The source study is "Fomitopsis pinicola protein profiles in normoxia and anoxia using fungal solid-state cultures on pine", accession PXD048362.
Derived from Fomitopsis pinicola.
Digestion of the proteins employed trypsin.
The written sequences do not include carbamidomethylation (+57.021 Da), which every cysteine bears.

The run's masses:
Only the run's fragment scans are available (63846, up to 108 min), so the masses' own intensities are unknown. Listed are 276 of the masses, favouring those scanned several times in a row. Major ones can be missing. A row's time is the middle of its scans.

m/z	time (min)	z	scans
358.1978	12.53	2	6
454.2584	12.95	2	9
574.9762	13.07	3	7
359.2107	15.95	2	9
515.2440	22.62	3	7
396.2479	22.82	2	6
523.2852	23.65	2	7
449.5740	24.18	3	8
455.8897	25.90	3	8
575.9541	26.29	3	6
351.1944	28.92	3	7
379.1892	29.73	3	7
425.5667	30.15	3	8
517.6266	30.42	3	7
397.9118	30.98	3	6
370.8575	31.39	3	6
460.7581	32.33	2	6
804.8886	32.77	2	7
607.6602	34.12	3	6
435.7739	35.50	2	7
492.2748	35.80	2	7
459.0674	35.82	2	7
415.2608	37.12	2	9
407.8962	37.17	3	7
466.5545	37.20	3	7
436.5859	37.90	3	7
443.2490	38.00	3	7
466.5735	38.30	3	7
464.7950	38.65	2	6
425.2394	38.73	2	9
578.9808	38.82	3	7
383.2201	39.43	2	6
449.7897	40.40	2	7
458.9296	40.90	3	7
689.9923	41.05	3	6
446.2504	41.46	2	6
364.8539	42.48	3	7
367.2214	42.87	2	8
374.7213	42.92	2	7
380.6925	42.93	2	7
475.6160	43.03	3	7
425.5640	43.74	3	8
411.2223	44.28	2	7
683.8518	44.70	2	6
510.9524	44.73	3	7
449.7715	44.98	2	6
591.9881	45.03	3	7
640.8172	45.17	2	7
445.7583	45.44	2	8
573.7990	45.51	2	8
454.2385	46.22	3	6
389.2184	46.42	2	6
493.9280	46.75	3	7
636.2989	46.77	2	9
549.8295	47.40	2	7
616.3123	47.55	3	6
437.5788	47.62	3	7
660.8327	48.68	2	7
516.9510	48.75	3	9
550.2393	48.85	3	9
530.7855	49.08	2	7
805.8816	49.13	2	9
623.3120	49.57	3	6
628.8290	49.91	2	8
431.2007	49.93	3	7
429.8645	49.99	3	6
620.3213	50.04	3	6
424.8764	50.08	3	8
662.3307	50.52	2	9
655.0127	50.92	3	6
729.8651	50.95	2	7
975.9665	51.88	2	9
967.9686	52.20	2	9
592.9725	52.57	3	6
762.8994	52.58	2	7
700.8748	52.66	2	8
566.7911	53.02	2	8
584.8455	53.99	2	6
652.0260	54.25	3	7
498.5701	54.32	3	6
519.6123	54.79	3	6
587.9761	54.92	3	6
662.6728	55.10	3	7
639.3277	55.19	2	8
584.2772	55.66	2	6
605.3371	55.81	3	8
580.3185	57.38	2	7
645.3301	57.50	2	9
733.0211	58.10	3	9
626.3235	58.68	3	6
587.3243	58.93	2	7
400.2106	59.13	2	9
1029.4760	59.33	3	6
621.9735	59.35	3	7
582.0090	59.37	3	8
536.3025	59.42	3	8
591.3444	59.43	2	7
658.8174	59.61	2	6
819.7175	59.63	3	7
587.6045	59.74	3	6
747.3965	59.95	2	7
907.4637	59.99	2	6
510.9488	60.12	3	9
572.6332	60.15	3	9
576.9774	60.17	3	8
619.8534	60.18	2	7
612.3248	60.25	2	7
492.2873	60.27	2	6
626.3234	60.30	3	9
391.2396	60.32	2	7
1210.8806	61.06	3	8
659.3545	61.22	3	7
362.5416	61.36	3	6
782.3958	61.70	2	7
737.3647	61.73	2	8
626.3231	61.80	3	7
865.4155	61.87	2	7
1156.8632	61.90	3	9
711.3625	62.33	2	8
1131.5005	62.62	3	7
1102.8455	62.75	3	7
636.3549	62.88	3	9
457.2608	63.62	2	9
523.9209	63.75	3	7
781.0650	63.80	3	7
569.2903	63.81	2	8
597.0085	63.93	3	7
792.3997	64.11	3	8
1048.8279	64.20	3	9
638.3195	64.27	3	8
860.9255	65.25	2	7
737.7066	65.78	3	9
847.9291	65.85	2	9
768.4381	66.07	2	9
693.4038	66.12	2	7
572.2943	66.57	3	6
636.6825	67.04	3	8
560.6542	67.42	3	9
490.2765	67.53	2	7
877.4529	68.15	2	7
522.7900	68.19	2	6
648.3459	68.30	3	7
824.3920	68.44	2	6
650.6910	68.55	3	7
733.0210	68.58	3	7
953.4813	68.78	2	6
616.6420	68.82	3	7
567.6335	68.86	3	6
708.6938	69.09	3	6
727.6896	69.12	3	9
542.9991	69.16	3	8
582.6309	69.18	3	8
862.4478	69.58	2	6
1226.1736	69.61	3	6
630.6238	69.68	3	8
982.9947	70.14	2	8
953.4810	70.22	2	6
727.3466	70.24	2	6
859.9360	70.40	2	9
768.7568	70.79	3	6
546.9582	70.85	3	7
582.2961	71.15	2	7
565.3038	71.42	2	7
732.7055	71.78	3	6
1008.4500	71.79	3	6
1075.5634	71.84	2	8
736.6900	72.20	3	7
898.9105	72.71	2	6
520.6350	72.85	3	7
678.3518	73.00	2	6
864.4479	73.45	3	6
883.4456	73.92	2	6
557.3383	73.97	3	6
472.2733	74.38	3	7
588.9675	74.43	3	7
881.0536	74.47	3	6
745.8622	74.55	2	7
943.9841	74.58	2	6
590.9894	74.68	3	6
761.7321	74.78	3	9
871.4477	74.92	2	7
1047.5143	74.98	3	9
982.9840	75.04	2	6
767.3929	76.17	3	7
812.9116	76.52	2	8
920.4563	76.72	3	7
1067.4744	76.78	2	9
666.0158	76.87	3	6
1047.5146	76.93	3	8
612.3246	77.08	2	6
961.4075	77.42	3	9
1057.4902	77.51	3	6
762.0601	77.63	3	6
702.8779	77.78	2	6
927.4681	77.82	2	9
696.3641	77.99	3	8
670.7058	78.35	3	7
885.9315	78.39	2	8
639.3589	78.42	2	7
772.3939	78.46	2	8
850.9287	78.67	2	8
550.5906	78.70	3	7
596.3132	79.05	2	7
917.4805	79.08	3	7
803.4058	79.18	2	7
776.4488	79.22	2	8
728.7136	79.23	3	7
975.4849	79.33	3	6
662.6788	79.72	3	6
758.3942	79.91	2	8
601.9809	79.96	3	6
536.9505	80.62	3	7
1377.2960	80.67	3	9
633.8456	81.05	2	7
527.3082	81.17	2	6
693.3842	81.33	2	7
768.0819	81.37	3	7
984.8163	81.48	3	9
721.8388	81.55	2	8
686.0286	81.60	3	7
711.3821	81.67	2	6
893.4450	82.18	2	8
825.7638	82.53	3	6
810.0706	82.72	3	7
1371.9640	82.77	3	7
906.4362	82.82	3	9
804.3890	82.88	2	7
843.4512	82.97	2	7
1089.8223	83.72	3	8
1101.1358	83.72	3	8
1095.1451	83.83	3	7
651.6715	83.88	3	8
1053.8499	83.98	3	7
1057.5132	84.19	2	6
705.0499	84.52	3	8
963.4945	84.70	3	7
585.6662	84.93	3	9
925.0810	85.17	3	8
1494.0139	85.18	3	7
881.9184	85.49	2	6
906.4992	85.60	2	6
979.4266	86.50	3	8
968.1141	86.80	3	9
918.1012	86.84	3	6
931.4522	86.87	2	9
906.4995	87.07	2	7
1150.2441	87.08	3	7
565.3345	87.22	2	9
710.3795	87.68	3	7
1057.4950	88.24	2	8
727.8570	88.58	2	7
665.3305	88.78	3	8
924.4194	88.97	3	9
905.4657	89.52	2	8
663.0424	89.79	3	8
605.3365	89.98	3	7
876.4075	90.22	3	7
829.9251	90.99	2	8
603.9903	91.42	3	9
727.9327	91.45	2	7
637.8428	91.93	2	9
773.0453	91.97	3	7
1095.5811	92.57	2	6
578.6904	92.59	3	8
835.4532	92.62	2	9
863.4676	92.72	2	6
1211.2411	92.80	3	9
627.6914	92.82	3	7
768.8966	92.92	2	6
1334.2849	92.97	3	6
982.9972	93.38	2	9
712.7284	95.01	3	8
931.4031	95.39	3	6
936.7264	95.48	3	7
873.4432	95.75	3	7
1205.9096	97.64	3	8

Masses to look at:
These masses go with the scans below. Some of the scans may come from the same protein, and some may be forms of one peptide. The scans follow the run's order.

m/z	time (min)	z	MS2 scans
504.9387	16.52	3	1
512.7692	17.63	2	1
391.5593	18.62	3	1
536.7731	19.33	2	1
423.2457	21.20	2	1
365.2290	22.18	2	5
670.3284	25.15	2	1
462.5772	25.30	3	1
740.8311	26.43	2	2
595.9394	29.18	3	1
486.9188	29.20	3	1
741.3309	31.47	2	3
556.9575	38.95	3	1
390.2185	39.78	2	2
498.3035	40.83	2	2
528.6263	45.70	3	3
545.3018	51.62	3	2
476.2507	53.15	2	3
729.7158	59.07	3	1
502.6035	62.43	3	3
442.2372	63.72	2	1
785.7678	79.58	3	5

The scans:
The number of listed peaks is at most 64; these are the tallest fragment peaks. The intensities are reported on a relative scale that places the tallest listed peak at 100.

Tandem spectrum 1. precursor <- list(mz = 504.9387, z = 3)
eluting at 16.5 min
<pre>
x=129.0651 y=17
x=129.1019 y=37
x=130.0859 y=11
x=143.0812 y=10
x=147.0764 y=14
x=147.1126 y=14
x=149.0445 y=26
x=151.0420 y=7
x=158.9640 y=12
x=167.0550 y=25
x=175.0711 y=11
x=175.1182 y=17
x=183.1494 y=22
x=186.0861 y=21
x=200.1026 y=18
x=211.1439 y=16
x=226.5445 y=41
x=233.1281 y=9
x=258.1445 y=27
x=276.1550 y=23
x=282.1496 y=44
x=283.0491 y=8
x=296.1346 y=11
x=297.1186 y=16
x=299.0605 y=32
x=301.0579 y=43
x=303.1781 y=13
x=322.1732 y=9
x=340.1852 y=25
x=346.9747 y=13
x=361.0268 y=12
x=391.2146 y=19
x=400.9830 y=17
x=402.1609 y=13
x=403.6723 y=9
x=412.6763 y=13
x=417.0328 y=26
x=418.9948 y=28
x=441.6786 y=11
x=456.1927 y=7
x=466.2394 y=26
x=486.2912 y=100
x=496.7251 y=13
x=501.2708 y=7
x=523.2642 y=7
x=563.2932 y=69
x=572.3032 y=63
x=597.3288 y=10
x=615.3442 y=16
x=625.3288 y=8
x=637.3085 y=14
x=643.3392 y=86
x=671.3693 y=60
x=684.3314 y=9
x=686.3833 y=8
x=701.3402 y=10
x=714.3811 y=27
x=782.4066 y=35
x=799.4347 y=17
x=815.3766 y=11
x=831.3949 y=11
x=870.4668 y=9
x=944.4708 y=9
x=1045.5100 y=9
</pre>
Fragment annotation:
- 147.1126: y1 +K
- 276.1550: y2 +E
- 486.2912: y4 +PI
- 671.3693: y6 +GQ
- 799.4347: y7 +Q
- 870.4668: y8 +A
- 501.2708: b5
- 572.3032: b6 +A
- 643.3392: b7 +A
- 322.1732: b7^2+
- 714.3811: b8 +A
- 129.1019: y1-18
- 130.0859: y1-17
- 258.1445: y2-18
- 597.3288: y5-17
- 782.4066: y7-17
- 391.2146: y7-18^2+
- 340.1852: b3-17
- 625.3288: b7-18
- 615.3442: a7
- 686.3833: a8
- 129.0651: int(GA)
- 143.0812: int(AA)
- 183.1494: int(PI-28)
- 186.0861: int(QG)
- 200.1026: int(AQ)
- 211.1439: int(PI)
Likeliest peptide: KLDSGAAAQGQPIEK (99%)
Protein: Transaldolase (FOMPIDRAFT_1025945, S8F8Q4, Fomitopsis schrenkii)

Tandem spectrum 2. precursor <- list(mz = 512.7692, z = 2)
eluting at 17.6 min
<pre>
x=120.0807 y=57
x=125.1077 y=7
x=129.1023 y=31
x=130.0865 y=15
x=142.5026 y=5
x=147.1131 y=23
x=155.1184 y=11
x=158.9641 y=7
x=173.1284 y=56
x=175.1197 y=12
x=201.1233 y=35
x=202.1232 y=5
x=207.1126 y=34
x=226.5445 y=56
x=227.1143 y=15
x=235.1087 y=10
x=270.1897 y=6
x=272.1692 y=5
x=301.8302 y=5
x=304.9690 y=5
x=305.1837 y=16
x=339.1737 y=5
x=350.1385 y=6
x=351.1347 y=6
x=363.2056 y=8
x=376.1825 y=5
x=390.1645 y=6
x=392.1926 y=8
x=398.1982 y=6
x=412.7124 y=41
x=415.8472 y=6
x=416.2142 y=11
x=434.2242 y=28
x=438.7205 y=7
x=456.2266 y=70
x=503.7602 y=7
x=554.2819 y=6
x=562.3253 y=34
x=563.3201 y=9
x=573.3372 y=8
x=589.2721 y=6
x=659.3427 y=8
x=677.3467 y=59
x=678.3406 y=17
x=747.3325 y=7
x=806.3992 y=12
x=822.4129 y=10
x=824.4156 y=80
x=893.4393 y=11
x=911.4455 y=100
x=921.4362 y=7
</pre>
Fragment annotation:
- 147.1131: y1 +K
- 305.1837: y3 +GT
- 434.2242: y4 +E
- 562.3253: y5 +K
- 677.3467: y6 +D
- 339.1737: y6^2+
- 824.4156: y7 +F
- 412.7124: y7^2+
- 911.4455: y8 +S
- 456.2266: y8^2+
- 201.1233: b2 +LS
- 129.1023: y1-18
- 130.0865: y1-17
- 416.2142: y4-18
- 659.3427: y6-18
- 806.3992: y7-18
- 893.4393: y8-18
- 173.1284: a2
- 503.7602: precursor-18^2+
- 207.1126: int(SF-28)
- 235.1087: int(SF)
- 120.0807: imm(F)
Likeliest peptide: LSFDKEGTK (99%)
Protein: Transaldolase (FOMPIDRAFT_1025945, S8F8Q4, Fomitopsis schrenkii)

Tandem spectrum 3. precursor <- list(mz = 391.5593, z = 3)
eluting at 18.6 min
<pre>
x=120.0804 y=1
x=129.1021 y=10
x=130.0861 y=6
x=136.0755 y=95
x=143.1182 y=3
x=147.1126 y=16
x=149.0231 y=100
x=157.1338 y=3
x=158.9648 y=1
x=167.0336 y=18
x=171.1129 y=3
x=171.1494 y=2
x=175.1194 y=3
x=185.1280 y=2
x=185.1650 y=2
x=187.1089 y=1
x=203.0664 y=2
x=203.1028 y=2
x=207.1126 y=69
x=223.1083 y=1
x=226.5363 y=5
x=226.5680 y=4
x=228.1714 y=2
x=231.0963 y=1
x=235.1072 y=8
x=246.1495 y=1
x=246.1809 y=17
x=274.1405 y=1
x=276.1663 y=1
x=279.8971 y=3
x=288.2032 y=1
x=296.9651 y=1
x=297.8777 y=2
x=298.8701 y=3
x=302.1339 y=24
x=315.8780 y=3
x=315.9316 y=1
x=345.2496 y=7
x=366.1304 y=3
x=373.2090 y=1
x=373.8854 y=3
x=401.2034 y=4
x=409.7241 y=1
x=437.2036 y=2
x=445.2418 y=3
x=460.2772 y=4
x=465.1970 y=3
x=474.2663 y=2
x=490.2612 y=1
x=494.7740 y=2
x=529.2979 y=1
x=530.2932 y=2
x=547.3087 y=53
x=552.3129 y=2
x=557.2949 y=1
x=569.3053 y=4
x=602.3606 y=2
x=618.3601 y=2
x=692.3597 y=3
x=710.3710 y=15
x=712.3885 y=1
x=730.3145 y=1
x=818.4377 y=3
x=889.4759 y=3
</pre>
Fragment annotation:
- 175.1194: y1 +R
- 288.2032: y2 +I
- 474.2663: y4 +GE
- 602.3606: y5 +K
- 818.4377: y7 +SE
- 409.7241: y7^2+
- 889.4759: y8 +A
- 445.2418: y8^2+
- 494.7740: y9^2+ +V
- 530.2932: y10^2+ +A
- 185.1280: b2 +LA
- 401.2034: y7-17^2+
- 157.1338: a2
Likeliest peptide: LAVASEKGEIR (90%)
Protein: VID27 cytoplasmic protein (FOMPIDRAFT_1028616, S8FRB9, Fomitopsis schrenkii)

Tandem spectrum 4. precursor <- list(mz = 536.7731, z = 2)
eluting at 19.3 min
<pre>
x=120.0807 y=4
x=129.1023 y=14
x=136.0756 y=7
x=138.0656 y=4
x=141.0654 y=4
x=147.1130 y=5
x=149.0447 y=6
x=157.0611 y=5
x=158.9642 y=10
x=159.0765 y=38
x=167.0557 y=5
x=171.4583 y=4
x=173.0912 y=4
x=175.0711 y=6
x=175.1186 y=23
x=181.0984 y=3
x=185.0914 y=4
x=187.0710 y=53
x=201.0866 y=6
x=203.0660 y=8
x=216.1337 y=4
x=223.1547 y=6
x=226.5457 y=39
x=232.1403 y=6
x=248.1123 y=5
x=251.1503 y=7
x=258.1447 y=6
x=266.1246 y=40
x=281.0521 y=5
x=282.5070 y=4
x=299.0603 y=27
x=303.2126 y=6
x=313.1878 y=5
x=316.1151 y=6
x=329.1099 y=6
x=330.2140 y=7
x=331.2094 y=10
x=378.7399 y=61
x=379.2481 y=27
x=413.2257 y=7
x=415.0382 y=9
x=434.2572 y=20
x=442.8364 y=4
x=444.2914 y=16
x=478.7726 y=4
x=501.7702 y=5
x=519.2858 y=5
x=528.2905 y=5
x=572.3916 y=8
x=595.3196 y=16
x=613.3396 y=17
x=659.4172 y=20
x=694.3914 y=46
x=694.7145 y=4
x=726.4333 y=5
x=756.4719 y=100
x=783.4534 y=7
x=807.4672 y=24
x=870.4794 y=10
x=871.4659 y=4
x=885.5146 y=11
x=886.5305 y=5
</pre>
Fragment annotation:
- 175.1186: y1 +R
- 413.2257: y3 +TH
- 613.3396: y5 +SL
- 726.4333: y6 +L
- 783.4534: y7 +G
- 870.4794: y8 +S
- 203.0660: b2 +SD
- 329.1099: b4-18
- 175.0711: a2
Likeliest peptide: SDSGLSLTHR (90%)
Protein: VID27 cytoplasmic protein (FOMPIDRAFT_1028616, S8FRB9, Fomitopsis schrenkii)

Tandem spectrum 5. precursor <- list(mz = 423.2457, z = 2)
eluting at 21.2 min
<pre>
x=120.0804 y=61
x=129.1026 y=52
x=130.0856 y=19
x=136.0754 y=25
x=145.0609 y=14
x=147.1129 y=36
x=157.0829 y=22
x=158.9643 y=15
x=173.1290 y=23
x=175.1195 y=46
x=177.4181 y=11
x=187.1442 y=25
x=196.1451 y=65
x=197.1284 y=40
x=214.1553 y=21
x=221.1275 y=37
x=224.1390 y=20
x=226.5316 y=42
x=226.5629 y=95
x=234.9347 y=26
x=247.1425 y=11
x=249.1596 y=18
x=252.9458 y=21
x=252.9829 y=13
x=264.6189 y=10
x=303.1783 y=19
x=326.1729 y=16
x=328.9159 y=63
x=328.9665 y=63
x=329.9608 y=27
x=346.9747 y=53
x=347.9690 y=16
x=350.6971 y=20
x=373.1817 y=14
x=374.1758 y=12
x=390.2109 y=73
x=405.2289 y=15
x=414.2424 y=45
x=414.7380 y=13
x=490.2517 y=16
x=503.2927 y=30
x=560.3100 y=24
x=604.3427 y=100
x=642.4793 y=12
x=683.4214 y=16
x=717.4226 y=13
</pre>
Fragment annotation:
- 175.1195: y1 +R
- 303.1783: y2 +Q
- 390.2109: y3 +S
- 503.2927: y4 +L
- 604.3427: y5 +T
- 717.4226: y6 +L
- 373.1817: y3-17
- 224.1390: b2-18
- 326.1729: b3-17
- 214.1553: a2
- 414.2424: precursor-18^2+
- 414.7380: precursor-17^2+
Likeliest peptide: QLTLSQR (99%)
Protein: Asteroid domain-containing protein (FOMPIDRAFT_1038971, S8DRS0, Fomitopsis schrenkii)

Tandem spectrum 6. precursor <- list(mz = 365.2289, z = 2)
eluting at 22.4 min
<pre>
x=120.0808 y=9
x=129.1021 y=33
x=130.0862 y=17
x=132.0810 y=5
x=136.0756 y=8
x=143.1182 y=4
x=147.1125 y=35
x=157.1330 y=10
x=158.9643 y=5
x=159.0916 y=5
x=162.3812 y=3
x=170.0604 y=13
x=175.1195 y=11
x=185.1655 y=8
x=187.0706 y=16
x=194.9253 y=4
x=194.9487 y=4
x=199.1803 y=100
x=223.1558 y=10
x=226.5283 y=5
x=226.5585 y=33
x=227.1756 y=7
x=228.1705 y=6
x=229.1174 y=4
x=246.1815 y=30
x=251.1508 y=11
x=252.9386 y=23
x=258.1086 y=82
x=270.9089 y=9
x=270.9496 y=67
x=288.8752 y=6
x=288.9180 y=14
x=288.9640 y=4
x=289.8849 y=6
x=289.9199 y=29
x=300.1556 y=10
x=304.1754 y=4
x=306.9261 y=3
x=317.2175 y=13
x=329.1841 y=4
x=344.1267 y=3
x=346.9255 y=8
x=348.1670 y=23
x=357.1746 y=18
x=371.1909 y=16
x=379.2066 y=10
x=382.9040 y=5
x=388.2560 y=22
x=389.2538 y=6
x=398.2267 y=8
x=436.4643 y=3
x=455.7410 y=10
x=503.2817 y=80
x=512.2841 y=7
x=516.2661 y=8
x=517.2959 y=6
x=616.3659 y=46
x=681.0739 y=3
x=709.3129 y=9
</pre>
Fragment annotation:
- 147.1125: y1 +K
- 246.1815: y2 +V
- 317.2175: y3 +A
- 388.2560: y4 +A
- 503.2817: y5 +D
- 616.3659: y6 +I
- 227.1756: b2 +LI
- 129.1021: y1-18
- 130.0862: y1-17
- 228.1705: y2-18
- 199.1803: a2
- 258.1086: int(DAA)
- 300.1556: int(IDA)
- 357.1746: int(DAAV)
- 371.1909: int(IDAA)
Likeliest peptide: LIDAAVK (95%)
Protein: Transaldolase (FOMPIDRAFT_1025945, S8F8Q4, Fomitopsis schrenkii)

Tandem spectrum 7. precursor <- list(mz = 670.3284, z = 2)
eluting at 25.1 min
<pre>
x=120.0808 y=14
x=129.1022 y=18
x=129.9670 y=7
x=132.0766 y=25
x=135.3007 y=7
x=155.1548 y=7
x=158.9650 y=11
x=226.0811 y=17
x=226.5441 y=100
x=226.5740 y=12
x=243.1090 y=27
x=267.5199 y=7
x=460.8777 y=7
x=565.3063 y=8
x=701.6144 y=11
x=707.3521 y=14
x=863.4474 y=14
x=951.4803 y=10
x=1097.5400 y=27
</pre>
Fragment annotation:
- 707.3521: y7
- 863.4474: y9 +GV
- 1097.5400: y11 +FS
- 243.1090: b2 +NQ
- 129.1022: y1-18
- 226.0811: b2-17
- 120.0808: imm(F)
Likeliest peptide: NQFSGVTTTEAGK (90%)
Protein: VID27 cytoplasmic protein (FOMPIDRAFT_1028616, S8FRB9, Fomitopsis schrenkii)

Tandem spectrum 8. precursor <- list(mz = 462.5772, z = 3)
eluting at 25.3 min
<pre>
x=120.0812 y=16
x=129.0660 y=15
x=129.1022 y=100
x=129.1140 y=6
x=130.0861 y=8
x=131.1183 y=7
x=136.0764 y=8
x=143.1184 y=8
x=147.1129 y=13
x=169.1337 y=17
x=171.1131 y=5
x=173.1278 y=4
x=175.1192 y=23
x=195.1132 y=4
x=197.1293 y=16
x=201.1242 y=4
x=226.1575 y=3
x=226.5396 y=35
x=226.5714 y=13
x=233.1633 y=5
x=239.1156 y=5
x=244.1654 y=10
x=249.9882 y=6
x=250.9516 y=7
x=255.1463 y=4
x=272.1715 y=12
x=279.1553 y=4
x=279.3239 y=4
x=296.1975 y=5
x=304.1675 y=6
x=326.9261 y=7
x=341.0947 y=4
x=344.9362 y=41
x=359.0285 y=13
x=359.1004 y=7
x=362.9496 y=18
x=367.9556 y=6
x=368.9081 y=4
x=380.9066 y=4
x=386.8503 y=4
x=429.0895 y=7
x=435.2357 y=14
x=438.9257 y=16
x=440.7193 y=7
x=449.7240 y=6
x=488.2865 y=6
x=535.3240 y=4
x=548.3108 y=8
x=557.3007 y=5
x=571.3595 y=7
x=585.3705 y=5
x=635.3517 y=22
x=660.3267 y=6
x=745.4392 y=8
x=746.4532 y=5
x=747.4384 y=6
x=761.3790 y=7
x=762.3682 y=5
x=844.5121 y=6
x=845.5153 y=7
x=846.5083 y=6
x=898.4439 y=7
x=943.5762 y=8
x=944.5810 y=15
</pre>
Fragment annotation:
- 147.1129: y1 +K
- 660.3267: y6
- 761.3790: y7 +T
- 171.1131: b2 +IG
- 488.2865: b5 +VFA
- 898.4439: b9
- 449.7240: b9^2+
- 129.1022: y1-18
- 130.0861: y1-17
- 304.1675: b6-18^2+
- 440.7193: b9-18^2+
- 143.1184: a2
- 120.0812: imm(F)
Likeliest peptide: IGVFAHTGDNQVK (90%)
Protein: VID27 cytoplasmic protein (FOMPIDRAFT_1028616, S8FRB9, Fomitopsis schrenkii)

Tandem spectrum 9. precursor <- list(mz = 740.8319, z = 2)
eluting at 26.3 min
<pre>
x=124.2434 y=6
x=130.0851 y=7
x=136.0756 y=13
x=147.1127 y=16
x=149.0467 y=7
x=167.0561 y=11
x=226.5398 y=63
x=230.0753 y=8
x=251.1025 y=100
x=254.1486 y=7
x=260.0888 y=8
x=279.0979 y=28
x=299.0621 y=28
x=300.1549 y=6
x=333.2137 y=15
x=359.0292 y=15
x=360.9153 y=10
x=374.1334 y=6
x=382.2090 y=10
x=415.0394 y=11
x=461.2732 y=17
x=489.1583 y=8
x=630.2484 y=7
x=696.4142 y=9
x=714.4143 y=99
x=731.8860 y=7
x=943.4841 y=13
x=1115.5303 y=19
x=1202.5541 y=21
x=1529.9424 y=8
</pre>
Fragment annotation:
- 147.1127: y1 +K
- 333.2137: y3 +SV
- 461.2732: y4 +Q
- 714.4143: y7 +PGV
- 943.4841: y9 +ND
- 1115.5303: y11 +GD
- 1202.5541: y12 +S
- 279.0979: b2 +DY
- 130.0851: y1-17
- 251.1025: a2
- 230.0753: int(DN)
- 254.1486: int(PGV)
- 260.0888: int(SGD)
- 374.1334: int(SGDN)
- 382.2090: int(PGVQ)
- 136.0756: imm(Y)
Likeliest peptide: DYSGDNDPGVQSVK (99%)
Protein: Transaldolase (FOMPIDRAFT_1025945, S8F8Q4, Fomitopsis schrenkii)

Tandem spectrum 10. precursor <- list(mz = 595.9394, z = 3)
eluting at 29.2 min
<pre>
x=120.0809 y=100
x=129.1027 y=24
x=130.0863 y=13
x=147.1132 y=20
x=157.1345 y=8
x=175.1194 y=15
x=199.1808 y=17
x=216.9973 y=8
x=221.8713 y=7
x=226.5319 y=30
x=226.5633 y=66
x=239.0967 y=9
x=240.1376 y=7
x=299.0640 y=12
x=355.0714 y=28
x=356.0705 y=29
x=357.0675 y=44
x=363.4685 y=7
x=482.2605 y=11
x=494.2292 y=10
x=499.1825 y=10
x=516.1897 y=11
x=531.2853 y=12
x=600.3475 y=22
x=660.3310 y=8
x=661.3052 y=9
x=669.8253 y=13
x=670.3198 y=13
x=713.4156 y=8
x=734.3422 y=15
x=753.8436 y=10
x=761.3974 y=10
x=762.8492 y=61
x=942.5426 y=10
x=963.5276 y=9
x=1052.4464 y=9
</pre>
Fragment annotation:
- 175.1194: y1 +R
- 531.2853: y4 +EVQ
- 660.3310: y5 +E
- 669.8253: y10^2+
- 734.3422: y11^2+ +E
- 762.8492: y12^2+ +G
- 661.3052: y10-17^2+
- 753.8436: y12-18^2+
- 120.0809: imm(F)
Likeliest peptide: GGFGEERYETEEVQR (90%)
Protein: Thymidylate kinase (FOMPIDRAFT_1117084, S8EDI9, Fomitopsis schrenkii)

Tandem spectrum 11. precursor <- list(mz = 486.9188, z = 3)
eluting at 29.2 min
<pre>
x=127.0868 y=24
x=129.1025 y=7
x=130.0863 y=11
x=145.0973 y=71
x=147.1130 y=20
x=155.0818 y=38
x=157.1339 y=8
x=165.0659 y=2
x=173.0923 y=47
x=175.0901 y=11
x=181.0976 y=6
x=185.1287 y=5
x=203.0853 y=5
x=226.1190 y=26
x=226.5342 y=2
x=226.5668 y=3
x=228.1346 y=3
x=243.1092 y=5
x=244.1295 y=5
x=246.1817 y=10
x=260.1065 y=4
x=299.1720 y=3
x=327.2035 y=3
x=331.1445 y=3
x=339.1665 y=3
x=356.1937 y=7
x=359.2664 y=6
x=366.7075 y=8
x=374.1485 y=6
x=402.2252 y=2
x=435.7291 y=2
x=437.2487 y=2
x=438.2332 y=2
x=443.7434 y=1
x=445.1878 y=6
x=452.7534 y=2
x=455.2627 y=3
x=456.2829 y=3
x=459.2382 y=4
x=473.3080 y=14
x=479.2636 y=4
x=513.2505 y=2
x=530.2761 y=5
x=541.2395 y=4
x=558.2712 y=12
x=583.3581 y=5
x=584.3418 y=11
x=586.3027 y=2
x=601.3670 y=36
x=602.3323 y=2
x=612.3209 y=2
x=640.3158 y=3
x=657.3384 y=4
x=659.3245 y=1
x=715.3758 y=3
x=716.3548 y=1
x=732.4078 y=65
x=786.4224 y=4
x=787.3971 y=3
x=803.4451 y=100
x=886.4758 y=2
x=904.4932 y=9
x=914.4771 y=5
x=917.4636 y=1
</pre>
Fragment annotation:
- 917.4636: y8
- 459.2382: y8^2+
- 185.1287: b2 +LA
- 157.1339: a2
Likeliest peptide: LALEDPDKESVSR (60%)
Protein: Asteroid domain-containing protein (FOMPIDRAFT_1038971, S8DRS0, Fomitopsis schrenkii), if the peptide is right

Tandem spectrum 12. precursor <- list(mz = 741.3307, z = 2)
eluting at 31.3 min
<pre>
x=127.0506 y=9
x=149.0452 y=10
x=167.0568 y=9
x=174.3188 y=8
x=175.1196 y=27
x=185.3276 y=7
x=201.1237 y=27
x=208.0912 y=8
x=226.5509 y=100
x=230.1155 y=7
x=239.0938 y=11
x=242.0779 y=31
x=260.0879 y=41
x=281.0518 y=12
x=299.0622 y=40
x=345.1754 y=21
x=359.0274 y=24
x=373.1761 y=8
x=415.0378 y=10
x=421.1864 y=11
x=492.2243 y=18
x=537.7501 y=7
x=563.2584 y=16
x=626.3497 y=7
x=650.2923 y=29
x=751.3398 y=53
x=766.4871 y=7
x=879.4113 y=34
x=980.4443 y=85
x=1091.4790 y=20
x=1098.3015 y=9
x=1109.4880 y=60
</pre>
Fragment annotation:
- 175.1196: y1 +R
- 421.1864: y3 +MD
- 492.2243: y4 +A
- 563.2584: y5 +A
- 650.2923: y6 +S
- 751.3398: y7 +T
- 980.4443: y9 +TQ
- 1109.4880: y10 +E
- 260.0879: b3 +GSD
- 373.1761: b4 +I
- 1091.4790: y10-18
- 127.0506: b2-18
- 242.0779: b3-18
- 345.1754: a4
- 230.1155: int(TQ)
Likeliest peptide: GSDIETQTSAAMDR (99%)
Protein: Transaldolase (FOMPIDRAFT_1025945, S8F8Q4, Fomitopsis schrenkii)

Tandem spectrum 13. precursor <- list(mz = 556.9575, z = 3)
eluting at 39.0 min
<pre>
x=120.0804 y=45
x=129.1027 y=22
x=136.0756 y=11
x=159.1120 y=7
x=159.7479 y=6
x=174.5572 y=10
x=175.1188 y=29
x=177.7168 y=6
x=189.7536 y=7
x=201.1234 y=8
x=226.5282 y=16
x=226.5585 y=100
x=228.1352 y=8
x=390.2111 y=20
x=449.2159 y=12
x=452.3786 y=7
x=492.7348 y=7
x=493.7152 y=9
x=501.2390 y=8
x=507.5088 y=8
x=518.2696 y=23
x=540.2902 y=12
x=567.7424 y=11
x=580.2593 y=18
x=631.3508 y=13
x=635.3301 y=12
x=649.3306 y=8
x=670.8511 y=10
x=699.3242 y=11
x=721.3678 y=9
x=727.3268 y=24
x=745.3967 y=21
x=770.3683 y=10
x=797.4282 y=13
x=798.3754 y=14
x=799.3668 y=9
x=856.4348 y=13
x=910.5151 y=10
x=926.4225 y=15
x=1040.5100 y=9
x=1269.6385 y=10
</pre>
Fragment annotation:
- 175.1188: y1 +R
- 540.2902: y4 +DLH
- 797.4282: y6 +EK
- 910.5151: y7 +I
- 1269.6385: y10 +TEE
- 635.3301: y10^2+
- 670.8511: y11^2+ +A
- 721.3678: y12^2+ +T
- 228.1352: b2 +IN
- 390.2111: y6-18^2+
Likeliest peptide: INTATEEIEKDLHR (99%)
Protein: Rab-GAP TBC domain-containing protein (FOMPIDRAFT_1023536, S8FRZ0, Fomitopsis schrenkii)
Probable co-eluting peptide: RYEMFAQNLQQSR [z=3] - b3 449.2159, y4 518.2696, b4 580.2593, y5 631.3508, b5 727.3268, y6 745.3967, b7 926.4225

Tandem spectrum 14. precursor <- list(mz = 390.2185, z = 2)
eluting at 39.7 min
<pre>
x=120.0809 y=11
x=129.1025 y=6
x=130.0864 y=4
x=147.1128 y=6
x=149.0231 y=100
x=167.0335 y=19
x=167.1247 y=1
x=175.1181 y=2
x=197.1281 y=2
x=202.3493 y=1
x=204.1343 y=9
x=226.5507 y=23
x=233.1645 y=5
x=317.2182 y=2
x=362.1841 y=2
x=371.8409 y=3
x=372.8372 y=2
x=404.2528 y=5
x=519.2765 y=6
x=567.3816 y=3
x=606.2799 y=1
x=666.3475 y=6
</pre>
Fragment annotation:
- 147.1128: y1 +K
- 204.1343: y2 +G
- 317.2182: y3 +I
- 404.2528: y4 +S
- 519.2765: y5 +D
- 666.3475: y6 +F
- 129.1025: y1-18
- 130.0864: y1-17
- 233.1645: a2
- 120.0809: imm(F)
Likeliest peptide: LFDSIGK (99%)
Protein: VID27 cytoplasmic protein (FOMPIDRAFT_1028616, S8FRB9, Fomitopsis schrenkii)

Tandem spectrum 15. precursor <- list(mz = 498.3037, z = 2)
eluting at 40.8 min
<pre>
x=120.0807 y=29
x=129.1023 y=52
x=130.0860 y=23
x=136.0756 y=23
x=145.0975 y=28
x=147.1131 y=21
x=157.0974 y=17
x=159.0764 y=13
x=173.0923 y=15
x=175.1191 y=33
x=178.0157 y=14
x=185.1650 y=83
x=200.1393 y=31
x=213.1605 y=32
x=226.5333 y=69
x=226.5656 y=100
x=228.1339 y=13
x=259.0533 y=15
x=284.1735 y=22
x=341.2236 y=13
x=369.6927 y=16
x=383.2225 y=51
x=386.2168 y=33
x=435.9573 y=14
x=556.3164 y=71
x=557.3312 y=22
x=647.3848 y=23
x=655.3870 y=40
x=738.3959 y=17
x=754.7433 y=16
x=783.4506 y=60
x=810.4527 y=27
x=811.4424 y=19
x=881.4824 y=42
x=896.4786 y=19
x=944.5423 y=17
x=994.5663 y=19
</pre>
Fragment annotation:
- 175.1191: y1 +R
- 386.2168: y3 +PN
- 556.3164: y5 +GL
- 655.3870: y6 +V
- 783.4506: y7 +Q
- 213.1605: b2 +LV
- 341.2236: b3 +Q
- 185.1650: a2
Likeliest peptide: LVQVGLPNR (99%)
Protein: Rab-GAP TBC domain-containing protein (FOMPIDRAFT_1023536, S8FRZ0, Fomitopsis schrenkii)

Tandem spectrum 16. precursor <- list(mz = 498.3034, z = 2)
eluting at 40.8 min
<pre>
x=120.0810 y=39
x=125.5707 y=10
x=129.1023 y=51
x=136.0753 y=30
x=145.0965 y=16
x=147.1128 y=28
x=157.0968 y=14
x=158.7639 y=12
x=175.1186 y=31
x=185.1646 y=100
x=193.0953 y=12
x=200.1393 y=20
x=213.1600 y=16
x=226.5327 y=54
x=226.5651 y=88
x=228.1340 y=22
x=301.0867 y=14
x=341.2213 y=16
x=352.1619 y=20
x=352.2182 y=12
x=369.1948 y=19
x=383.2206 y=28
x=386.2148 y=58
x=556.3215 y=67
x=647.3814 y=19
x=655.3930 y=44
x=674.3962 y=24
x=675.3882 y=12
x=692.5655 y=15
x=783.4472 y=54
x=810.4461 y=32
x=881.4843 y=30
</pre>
Same precursor as scan 15 and at about the same time. The peaks in common include scan 15's b2, b3, y1, y3, y5, y6 and y7.
Fragment annotation:
- 175.1186: y1 +R
- 386.2148: y3 +PN
- 556.3215: y5 +GL
- 655.3930: y6 +V
- 783.4472: y7 +Q
- 213.1600: b2 +LV
- 341.2213: b3 +Q
- 185.1646: a2
- 129.1023: int(VG-28)
- 157.0968: int(VG)
- 200.1393: int(VQ-28)
- 228.1340: int(VQ)
Likeliest peptide: LVQVGLPNR (99%)
Protein: Rab-GAP TBC domain-containing protein (FOMPIDRAFT_1023536, S8FRZ0, Fomitopsis schrenkii)

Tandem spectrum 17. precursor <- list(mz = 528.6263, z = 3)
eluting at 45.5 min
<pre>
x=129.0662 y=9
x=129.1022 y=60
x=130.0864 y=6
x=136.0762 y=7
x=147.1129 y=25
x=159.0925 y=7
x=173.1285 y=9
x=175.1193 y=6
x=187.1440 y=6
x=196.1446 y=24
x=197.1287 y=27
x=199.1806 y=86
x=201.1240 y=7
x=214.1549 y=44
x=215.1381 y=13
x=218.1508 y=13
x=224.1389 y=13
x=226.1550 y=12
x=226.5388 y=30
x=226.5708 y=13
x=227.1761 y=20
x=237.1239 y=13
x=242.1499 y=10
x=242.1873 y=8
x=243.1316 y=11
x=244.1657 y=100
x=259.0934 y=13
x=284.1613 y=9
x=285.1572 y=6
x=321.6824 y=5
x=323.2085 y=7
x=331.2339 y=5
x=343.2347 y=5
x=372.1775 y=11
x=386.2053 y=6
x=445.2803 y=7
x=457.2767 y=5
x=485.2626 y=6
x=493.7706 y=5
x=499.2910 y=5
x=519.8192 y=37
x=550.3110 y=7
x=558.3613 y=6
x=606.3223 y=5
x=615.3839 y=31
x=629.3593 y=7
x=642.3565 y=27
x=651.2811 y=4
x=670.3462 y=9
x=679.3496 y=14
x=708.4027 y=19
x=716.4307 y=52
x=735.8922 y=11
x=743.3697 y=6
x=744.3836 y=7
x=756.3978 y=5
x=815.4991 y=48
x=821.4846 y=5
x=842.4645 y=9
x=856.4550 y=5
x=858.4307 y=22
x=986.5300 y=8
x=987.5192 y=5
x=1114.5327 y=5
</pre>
Fragment annotation:
- 147.1129: y1 +K
- 244.1657: y2 +P
- 343.2347: y3 +V
- 457.2767: y4 +N
- 629.3593: y6 +TA
- 744.3836: y7 +D
- 858.4307: y8 +N
- 986.5300: y9 +K
- 493.7706: y9^2+
- 550.3110: y10^2+ +L
- 679.3496: y12^2+ +EE
- 735.8922: y13^2+ +L
- 227.1761: b2 +LL
- 485.2626: b4 +EE
- 129.1022: y1-18
- 130.0864: y1-17
- 226.1550: y2-18
- 606.3223: y11-17^2+
- 670.3462: y12-18^2+
- 199.1806: a2
- 285.1572: int(ANV)
- 372.1775: int(LEE)
- 386.2053: int(TANV)
Likeliest peptide: LLEELKNDTANVPK (99%)
Protein: Transaldolase (FOMPIDRAFT_1025945, S8F8Q4, Fomitopsis schrenkii)
Probable co-eluting peptide: QIVTGLNIAK [z=2] - y2 218.1508, b2 242.1499, y3 331.2339, y4 445.2803, b5 499.2910, y5 558.3613, y6 615.3839, y7 716.4307, y8 815.4991

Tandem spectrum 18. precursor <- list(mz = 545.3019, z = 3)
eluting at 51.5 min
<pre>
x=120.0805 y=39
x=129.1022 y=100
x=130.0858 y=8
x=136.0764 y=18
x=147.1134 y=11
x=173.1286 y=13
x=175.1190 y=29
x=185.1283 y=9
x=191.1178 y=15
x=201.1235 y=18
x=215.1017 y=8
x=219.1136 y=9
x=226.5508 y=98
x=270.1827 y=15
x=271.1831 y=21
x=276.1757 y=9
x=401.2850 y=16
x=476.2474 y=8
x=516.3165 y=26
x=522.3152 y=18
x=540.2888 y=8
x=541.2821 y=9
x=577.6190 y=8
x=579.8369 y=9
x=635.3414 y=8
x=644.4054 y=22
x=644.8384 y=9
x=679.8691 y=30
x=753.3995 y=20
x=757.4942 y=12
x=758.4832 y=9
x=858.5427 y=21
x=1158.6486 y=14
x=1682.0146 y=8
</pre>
Fragment annotation:
- 175.1190: y1 +R
- 401.2850: y3 +LL
- 516.3165: y4 +D
- 644.4054: y5 +K
- 757.4942: y6 +L
- 858.5427: y7 +T
- 522.3152: y9^2+ +GQ
- 1158.6486: y10 +D
- 579.8369: y10^2+
- 679.8691: y12^2+ +AE
- 753.3995: y13^2+ +F
- 276.1757: b2 +KF
- 476.2474: b4 +AE
- 635.3414: y11-18^2+
- 191.1178: int(FA-28)
- 219.1136: int(FA)
- 120.0805: imm(F)
Likeliest peptide: KFAEDGQTLKDLLR (99%)
Protein: Transaldolase (FOMPIDRAFT_1025945, S8F8Q4, Fomitopsis schrenkii)

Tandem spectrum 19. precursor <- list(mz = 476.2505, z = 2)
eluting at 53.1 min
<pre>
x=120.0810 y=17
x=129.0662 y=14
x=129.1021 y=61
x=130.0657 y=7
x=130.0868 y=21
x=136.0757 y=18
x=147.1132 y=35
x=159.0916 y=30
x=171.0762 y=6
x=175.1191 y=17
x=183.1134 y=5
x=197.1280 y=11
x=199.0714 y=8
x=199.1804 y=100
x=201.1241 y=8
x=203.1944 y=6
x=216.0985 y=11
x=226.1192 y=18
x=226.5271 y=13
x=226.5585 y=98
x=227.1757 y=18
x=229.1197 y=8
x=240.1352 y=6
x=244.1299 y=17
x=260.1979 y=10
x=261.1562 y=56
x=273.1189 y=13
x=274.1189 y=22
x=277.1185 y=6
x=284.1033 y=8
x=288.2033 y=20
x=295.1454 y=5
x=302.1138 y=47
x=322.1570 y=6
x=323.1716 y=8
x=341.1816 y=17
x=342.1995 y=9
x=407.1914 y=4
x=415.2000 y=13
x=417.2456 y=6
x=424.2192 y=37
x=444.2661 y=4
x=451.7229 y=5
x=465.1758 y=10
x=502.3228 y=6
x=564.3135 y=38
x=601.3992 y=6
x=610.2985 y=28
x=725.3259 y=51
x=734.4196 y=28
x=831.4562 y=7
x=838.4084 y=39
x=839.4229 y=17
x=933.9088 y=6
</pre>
Fragment annotation:
- 147.1132: y1 +K
- 261.1562: y2 +N
- 424.2192: y3 +Y
- 610.2985: y4 +W
- 725.3259: y5 +D
- 838.4084: y6 +L
- 227.1757: b2 +IL
- 342.1995: b3 +D
- 129.1021: y1-18
- 130.0868: y1-17
- 244.1299: y2-17
- 407.1914: y3-17
- 199.1804: a2
- 201.1241: int(LD-28)
- 229.1197: int(LD)
- 274.1189: int(DW-28)
- 302.1138: int(DW)
- 415.2000: int(LDW)
- 465.1758: int(DWY)
- 136.0757: imm(Y)
- 159.0916: imm(W)
Likeliest peptide: ILDWYNK (99%)
Protein: Transaldolase (FOMPIDRAFT_1025945, S8F8Q4, Fomitopsis schrenkii)
Probable co-eluting peptide: TNGIFELR [z=2] - y1 175.1191, b2 216.0985, b3 273.1189, y2 288.2033, y3 417.2456, y4 564.3135, y6 734.4196

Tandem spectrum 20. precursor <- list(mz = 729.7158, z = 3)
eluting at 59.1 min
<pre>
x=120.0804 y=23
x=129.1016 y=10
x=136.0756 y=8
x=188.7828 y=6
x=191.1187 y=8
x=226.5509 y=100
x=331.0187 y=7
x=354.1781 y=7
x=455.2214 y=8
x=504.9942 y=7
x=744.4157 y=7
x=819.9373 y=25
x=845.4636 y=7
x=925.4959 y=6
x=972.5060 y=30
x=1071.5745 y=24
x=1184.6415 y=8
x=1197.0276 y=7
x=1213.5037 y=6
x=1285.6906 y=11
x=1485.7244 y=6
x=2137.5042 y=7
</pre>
Fragment annotation:
- 972.5060: y9
- 1071.5745: y10 +V
- 1184.6415: y11 +I
- 1285.6906: y12 +T
- 819.9373: y15^2+ +PQQ
- 191.1187: a2
- 354.1781: int(PQQ)
- 455.2214: int(TPQQ)
- 120.0804: imm(F)
Likeliest peptide: FAQTTPQQTIVGASHNALFR (90%)
Protein: VID27 cytoplasmic protein (FOMPIDRAFT_1028616, S8FRB9, Fomitopsis schrenkii)

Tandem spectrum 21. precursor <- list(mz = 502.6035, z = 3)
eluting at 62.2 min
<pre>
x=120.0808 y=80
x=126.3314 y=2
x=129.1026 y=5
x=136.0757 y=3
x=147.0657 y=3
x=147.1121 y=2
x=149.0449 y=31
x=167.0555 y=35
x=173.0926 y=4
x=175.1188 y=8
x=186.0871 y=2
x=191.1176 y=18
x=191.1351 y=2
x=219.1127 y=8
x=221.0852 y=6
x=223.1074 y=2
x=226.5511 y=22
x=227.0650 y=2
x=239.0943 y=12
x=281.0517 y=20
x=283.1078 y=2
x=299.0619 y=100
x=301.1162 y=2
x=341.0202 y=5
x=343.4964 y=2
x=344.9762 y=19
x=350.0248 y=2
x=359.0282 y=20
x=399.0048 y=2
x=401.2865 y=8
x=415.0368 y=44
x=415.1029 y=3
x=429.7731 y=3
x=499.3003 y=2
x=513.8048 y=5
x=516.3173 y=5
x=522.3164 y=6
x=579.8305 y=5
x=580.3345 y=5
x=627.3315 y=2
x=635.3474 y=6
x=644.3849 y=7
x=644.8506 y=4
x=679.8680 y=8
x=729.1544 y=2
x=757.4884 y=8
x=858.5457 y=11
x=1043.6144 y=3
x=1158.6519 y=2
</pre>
Against scan 18, this peptide measures about 128.10 Da lighter. The peaks in common include that scan's y3, y4, y6, y7, y9^2+, y10, y10^2+ and y12^2+.
Fragment annotation:
- 175.1188: y1 +R
- 401.2865: y3 +LL
- 516.3173: y4 +D
- 757.4884: y6 +LK
- 858.5457: y7 +T
- 429.7731: y7^2+
- 1043.6144: y9 +GQ
- 522.3164: y9^2+
- 1158.6519: y10 +D
- 579.8305: y10^2+
- 679.8680: y12^2+ +AE
- 219.1127: b2 +FA
- 513.8048: y9-17^2+
- 635.3474: y11-18^2+
- 191.1176: a2
- 301.1162: int(DGQ)
- 120.0808: imm(F)
- 580.3345: y10^2+ 13C
Likeliest peptide: FAEDGQTLKDLLR (99%)
Protein: Transaldolase (FOMPIDRAFT_1025945, S8F8Q4, Fomitopsis schrenkii)

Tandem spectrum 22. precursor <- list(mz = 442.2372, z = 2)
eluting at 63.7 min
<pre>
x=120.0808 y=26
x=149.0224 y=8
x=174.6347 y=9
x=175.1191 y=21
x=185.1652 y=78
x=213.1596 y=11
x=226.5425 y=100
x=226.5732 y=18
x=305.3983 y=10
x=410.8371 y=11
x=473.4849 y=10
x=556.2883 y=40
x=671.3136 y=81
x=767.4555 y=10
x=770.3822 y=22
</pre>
Fragment annotation:
- 175.1191: y1 +R
- 556.2883: y4 +FFS
- 671.3136: y5 +D
- 770.3822: y6 +V
- 213.1596: b2 +LV
- 185.1652: a2
- 120.0808: imm(F)
Likeliest peptide: LVDFFSR (98%)
Protein: Asteroid domain-containing protein (FOMPIDRAFT_1038971, S8DRS0, Fomitopsis schrenkii)

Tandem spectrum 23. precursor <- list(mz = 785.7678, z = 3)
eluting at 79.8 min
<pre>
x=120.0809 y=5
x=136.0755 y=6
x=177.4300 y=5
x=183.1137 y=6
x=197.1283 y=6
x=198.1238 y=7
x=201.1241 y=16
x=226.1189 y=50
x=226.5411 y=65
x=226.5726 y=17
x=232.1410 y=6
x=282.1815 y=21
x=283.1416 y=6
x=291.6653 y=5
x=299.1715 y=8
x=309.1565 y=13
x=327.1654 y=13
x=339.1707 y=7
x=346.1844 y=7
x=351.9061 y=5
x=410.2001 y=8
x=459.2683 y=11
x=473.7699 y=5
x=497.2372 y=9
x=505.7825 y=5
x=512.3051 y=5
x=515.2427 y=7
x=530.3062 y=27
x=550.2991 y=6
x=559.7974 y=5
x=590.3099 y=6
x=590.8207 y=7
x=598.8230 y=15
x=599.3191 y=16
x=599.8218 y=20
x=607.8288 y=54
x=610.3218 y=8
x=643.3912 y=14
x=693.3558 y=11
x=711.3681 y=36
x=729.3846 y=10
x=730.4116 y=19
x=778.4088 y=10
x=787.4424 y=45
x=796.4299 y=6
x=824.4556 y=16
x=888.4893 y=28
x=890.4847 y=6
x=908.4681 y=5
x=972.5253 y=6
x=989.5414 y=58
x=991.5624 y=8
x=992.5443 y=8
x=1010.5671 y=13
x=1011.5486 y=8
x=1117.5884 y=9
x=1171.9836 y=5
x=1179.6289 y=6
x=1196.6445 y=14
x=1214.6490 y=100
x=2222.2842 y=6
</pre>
Fragment annotation: nothing assigned
Likeliest peptide: no reliable match

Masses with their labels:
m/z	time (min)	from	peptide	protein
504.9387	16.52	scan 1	KLDSGAAAQGQPIEK	Transaldolase (S8F8Q4)
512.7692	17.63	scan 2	LSFDKEGTK	Transaldolase (S8F8Q4)
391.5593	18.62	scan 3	LAVASEKGEIR	VID27 cytoplasmic protein (S8FRB9)
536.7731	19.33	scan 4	SDSGLSLTHR	VID27 cytoplasmic protein (S8FRB9)
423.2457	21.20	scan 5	QLTLSQR	Asteroid domain-containing protein (S8DRS0)
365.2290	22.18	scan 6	LIDAAVK	Transaldolase (S8F8Q4)
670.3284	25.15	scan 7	NQFSGVTTTEAGK	VID27 cytoplasmic protein (S8FRB9)
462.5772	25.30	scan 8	IGVFAHTGDNQVK	VID27 cytoplasmic protein (S8FRB9)
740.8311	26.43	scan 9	DYSGDNDPGVQSVK	Transaldolase (S8F8Q4)
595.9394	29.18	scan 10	GGFGEERYETEEVQR	Thymidylate kinase (S8EDI9)
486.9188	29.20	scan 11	LALEDPDKESVSR (uncertain)	Asteroid domain-containing protein (S8DRS0), if the peptide is right
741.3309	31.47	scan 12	GSDIETQTSAAMDR	Transaldolase (S8F8Q4)
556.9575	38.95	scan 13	INTATEEIEKDLHR	Rab-GAP TBC domain-containing protein (S8FRZ0)
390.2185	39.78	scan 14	LFDSIGK	VID27 cytoplasmic protein (S8FRB9)
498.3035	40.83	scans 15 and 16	LVQVGLPNR	Rab-GAP TBC domain-containing protein (S8FRZ0)
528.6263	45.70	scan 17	LLEELKNDTANVPK	Transaldolase (S8F8Q4)
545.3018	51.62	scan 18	KFAEDGQTLKDLLR	Transaldolase (S8F8Q4)
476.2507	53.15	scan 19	ILDWYNK	Transaldolase (S8F8Q4)
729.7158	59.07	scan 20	FAQTTPQQTIVGASHNALFR	VID27 cytoplasmic protein (S8FRB9)
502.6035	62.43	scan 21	FAEDGQTLKDLLR	Transaldolase (S8F8Q4)
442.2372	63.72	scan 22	LVDFFSR	Asteroid domain-containing protein (S8DRS0)
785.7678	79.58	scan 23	unlabelled	-

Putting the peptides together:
- Scans 1, 2, 6, 9, 12, 17, 18, 19 and 21: 9 peptides of Transaldolase (FOMPIDRAFT_1025945, S8F8Q4, Fomitopsis schrenkii). These scans cover residues 52-58, 64-77, 102-110, 184-190, 196-209, 250-278 and 308-321 of its 326 residues.
- Scans 3, 4, 7, 8, 14 and 20: 6 peptides of VID27 cytoplasmic protein (FOMPIDRAFT_1028616, S8FRB9, Fomitopsis schrenkii). These scans cover residues 260-269, 417-429, 501-520 and 542-572 of its 758 residues.
- Scans 5 and 22: 2 peptides of Asteroid domain-containing protein (FOMPIDRAFT_1038971, S8DRS0, Fomitopsis schrenkii). These scans cover residues 330-336 and 426-432 of its 852 residues. Scan 11 may belong here too.
- Scans 13, 15 and 16: 2 peptides of Rab-GAP TBC domain-containing protein (FOMPIDRAFT_1023536, S8FRZ0, Fomitopsis schrenkii). These scans cover residues 232-240 and 274-287 of its 965 residues.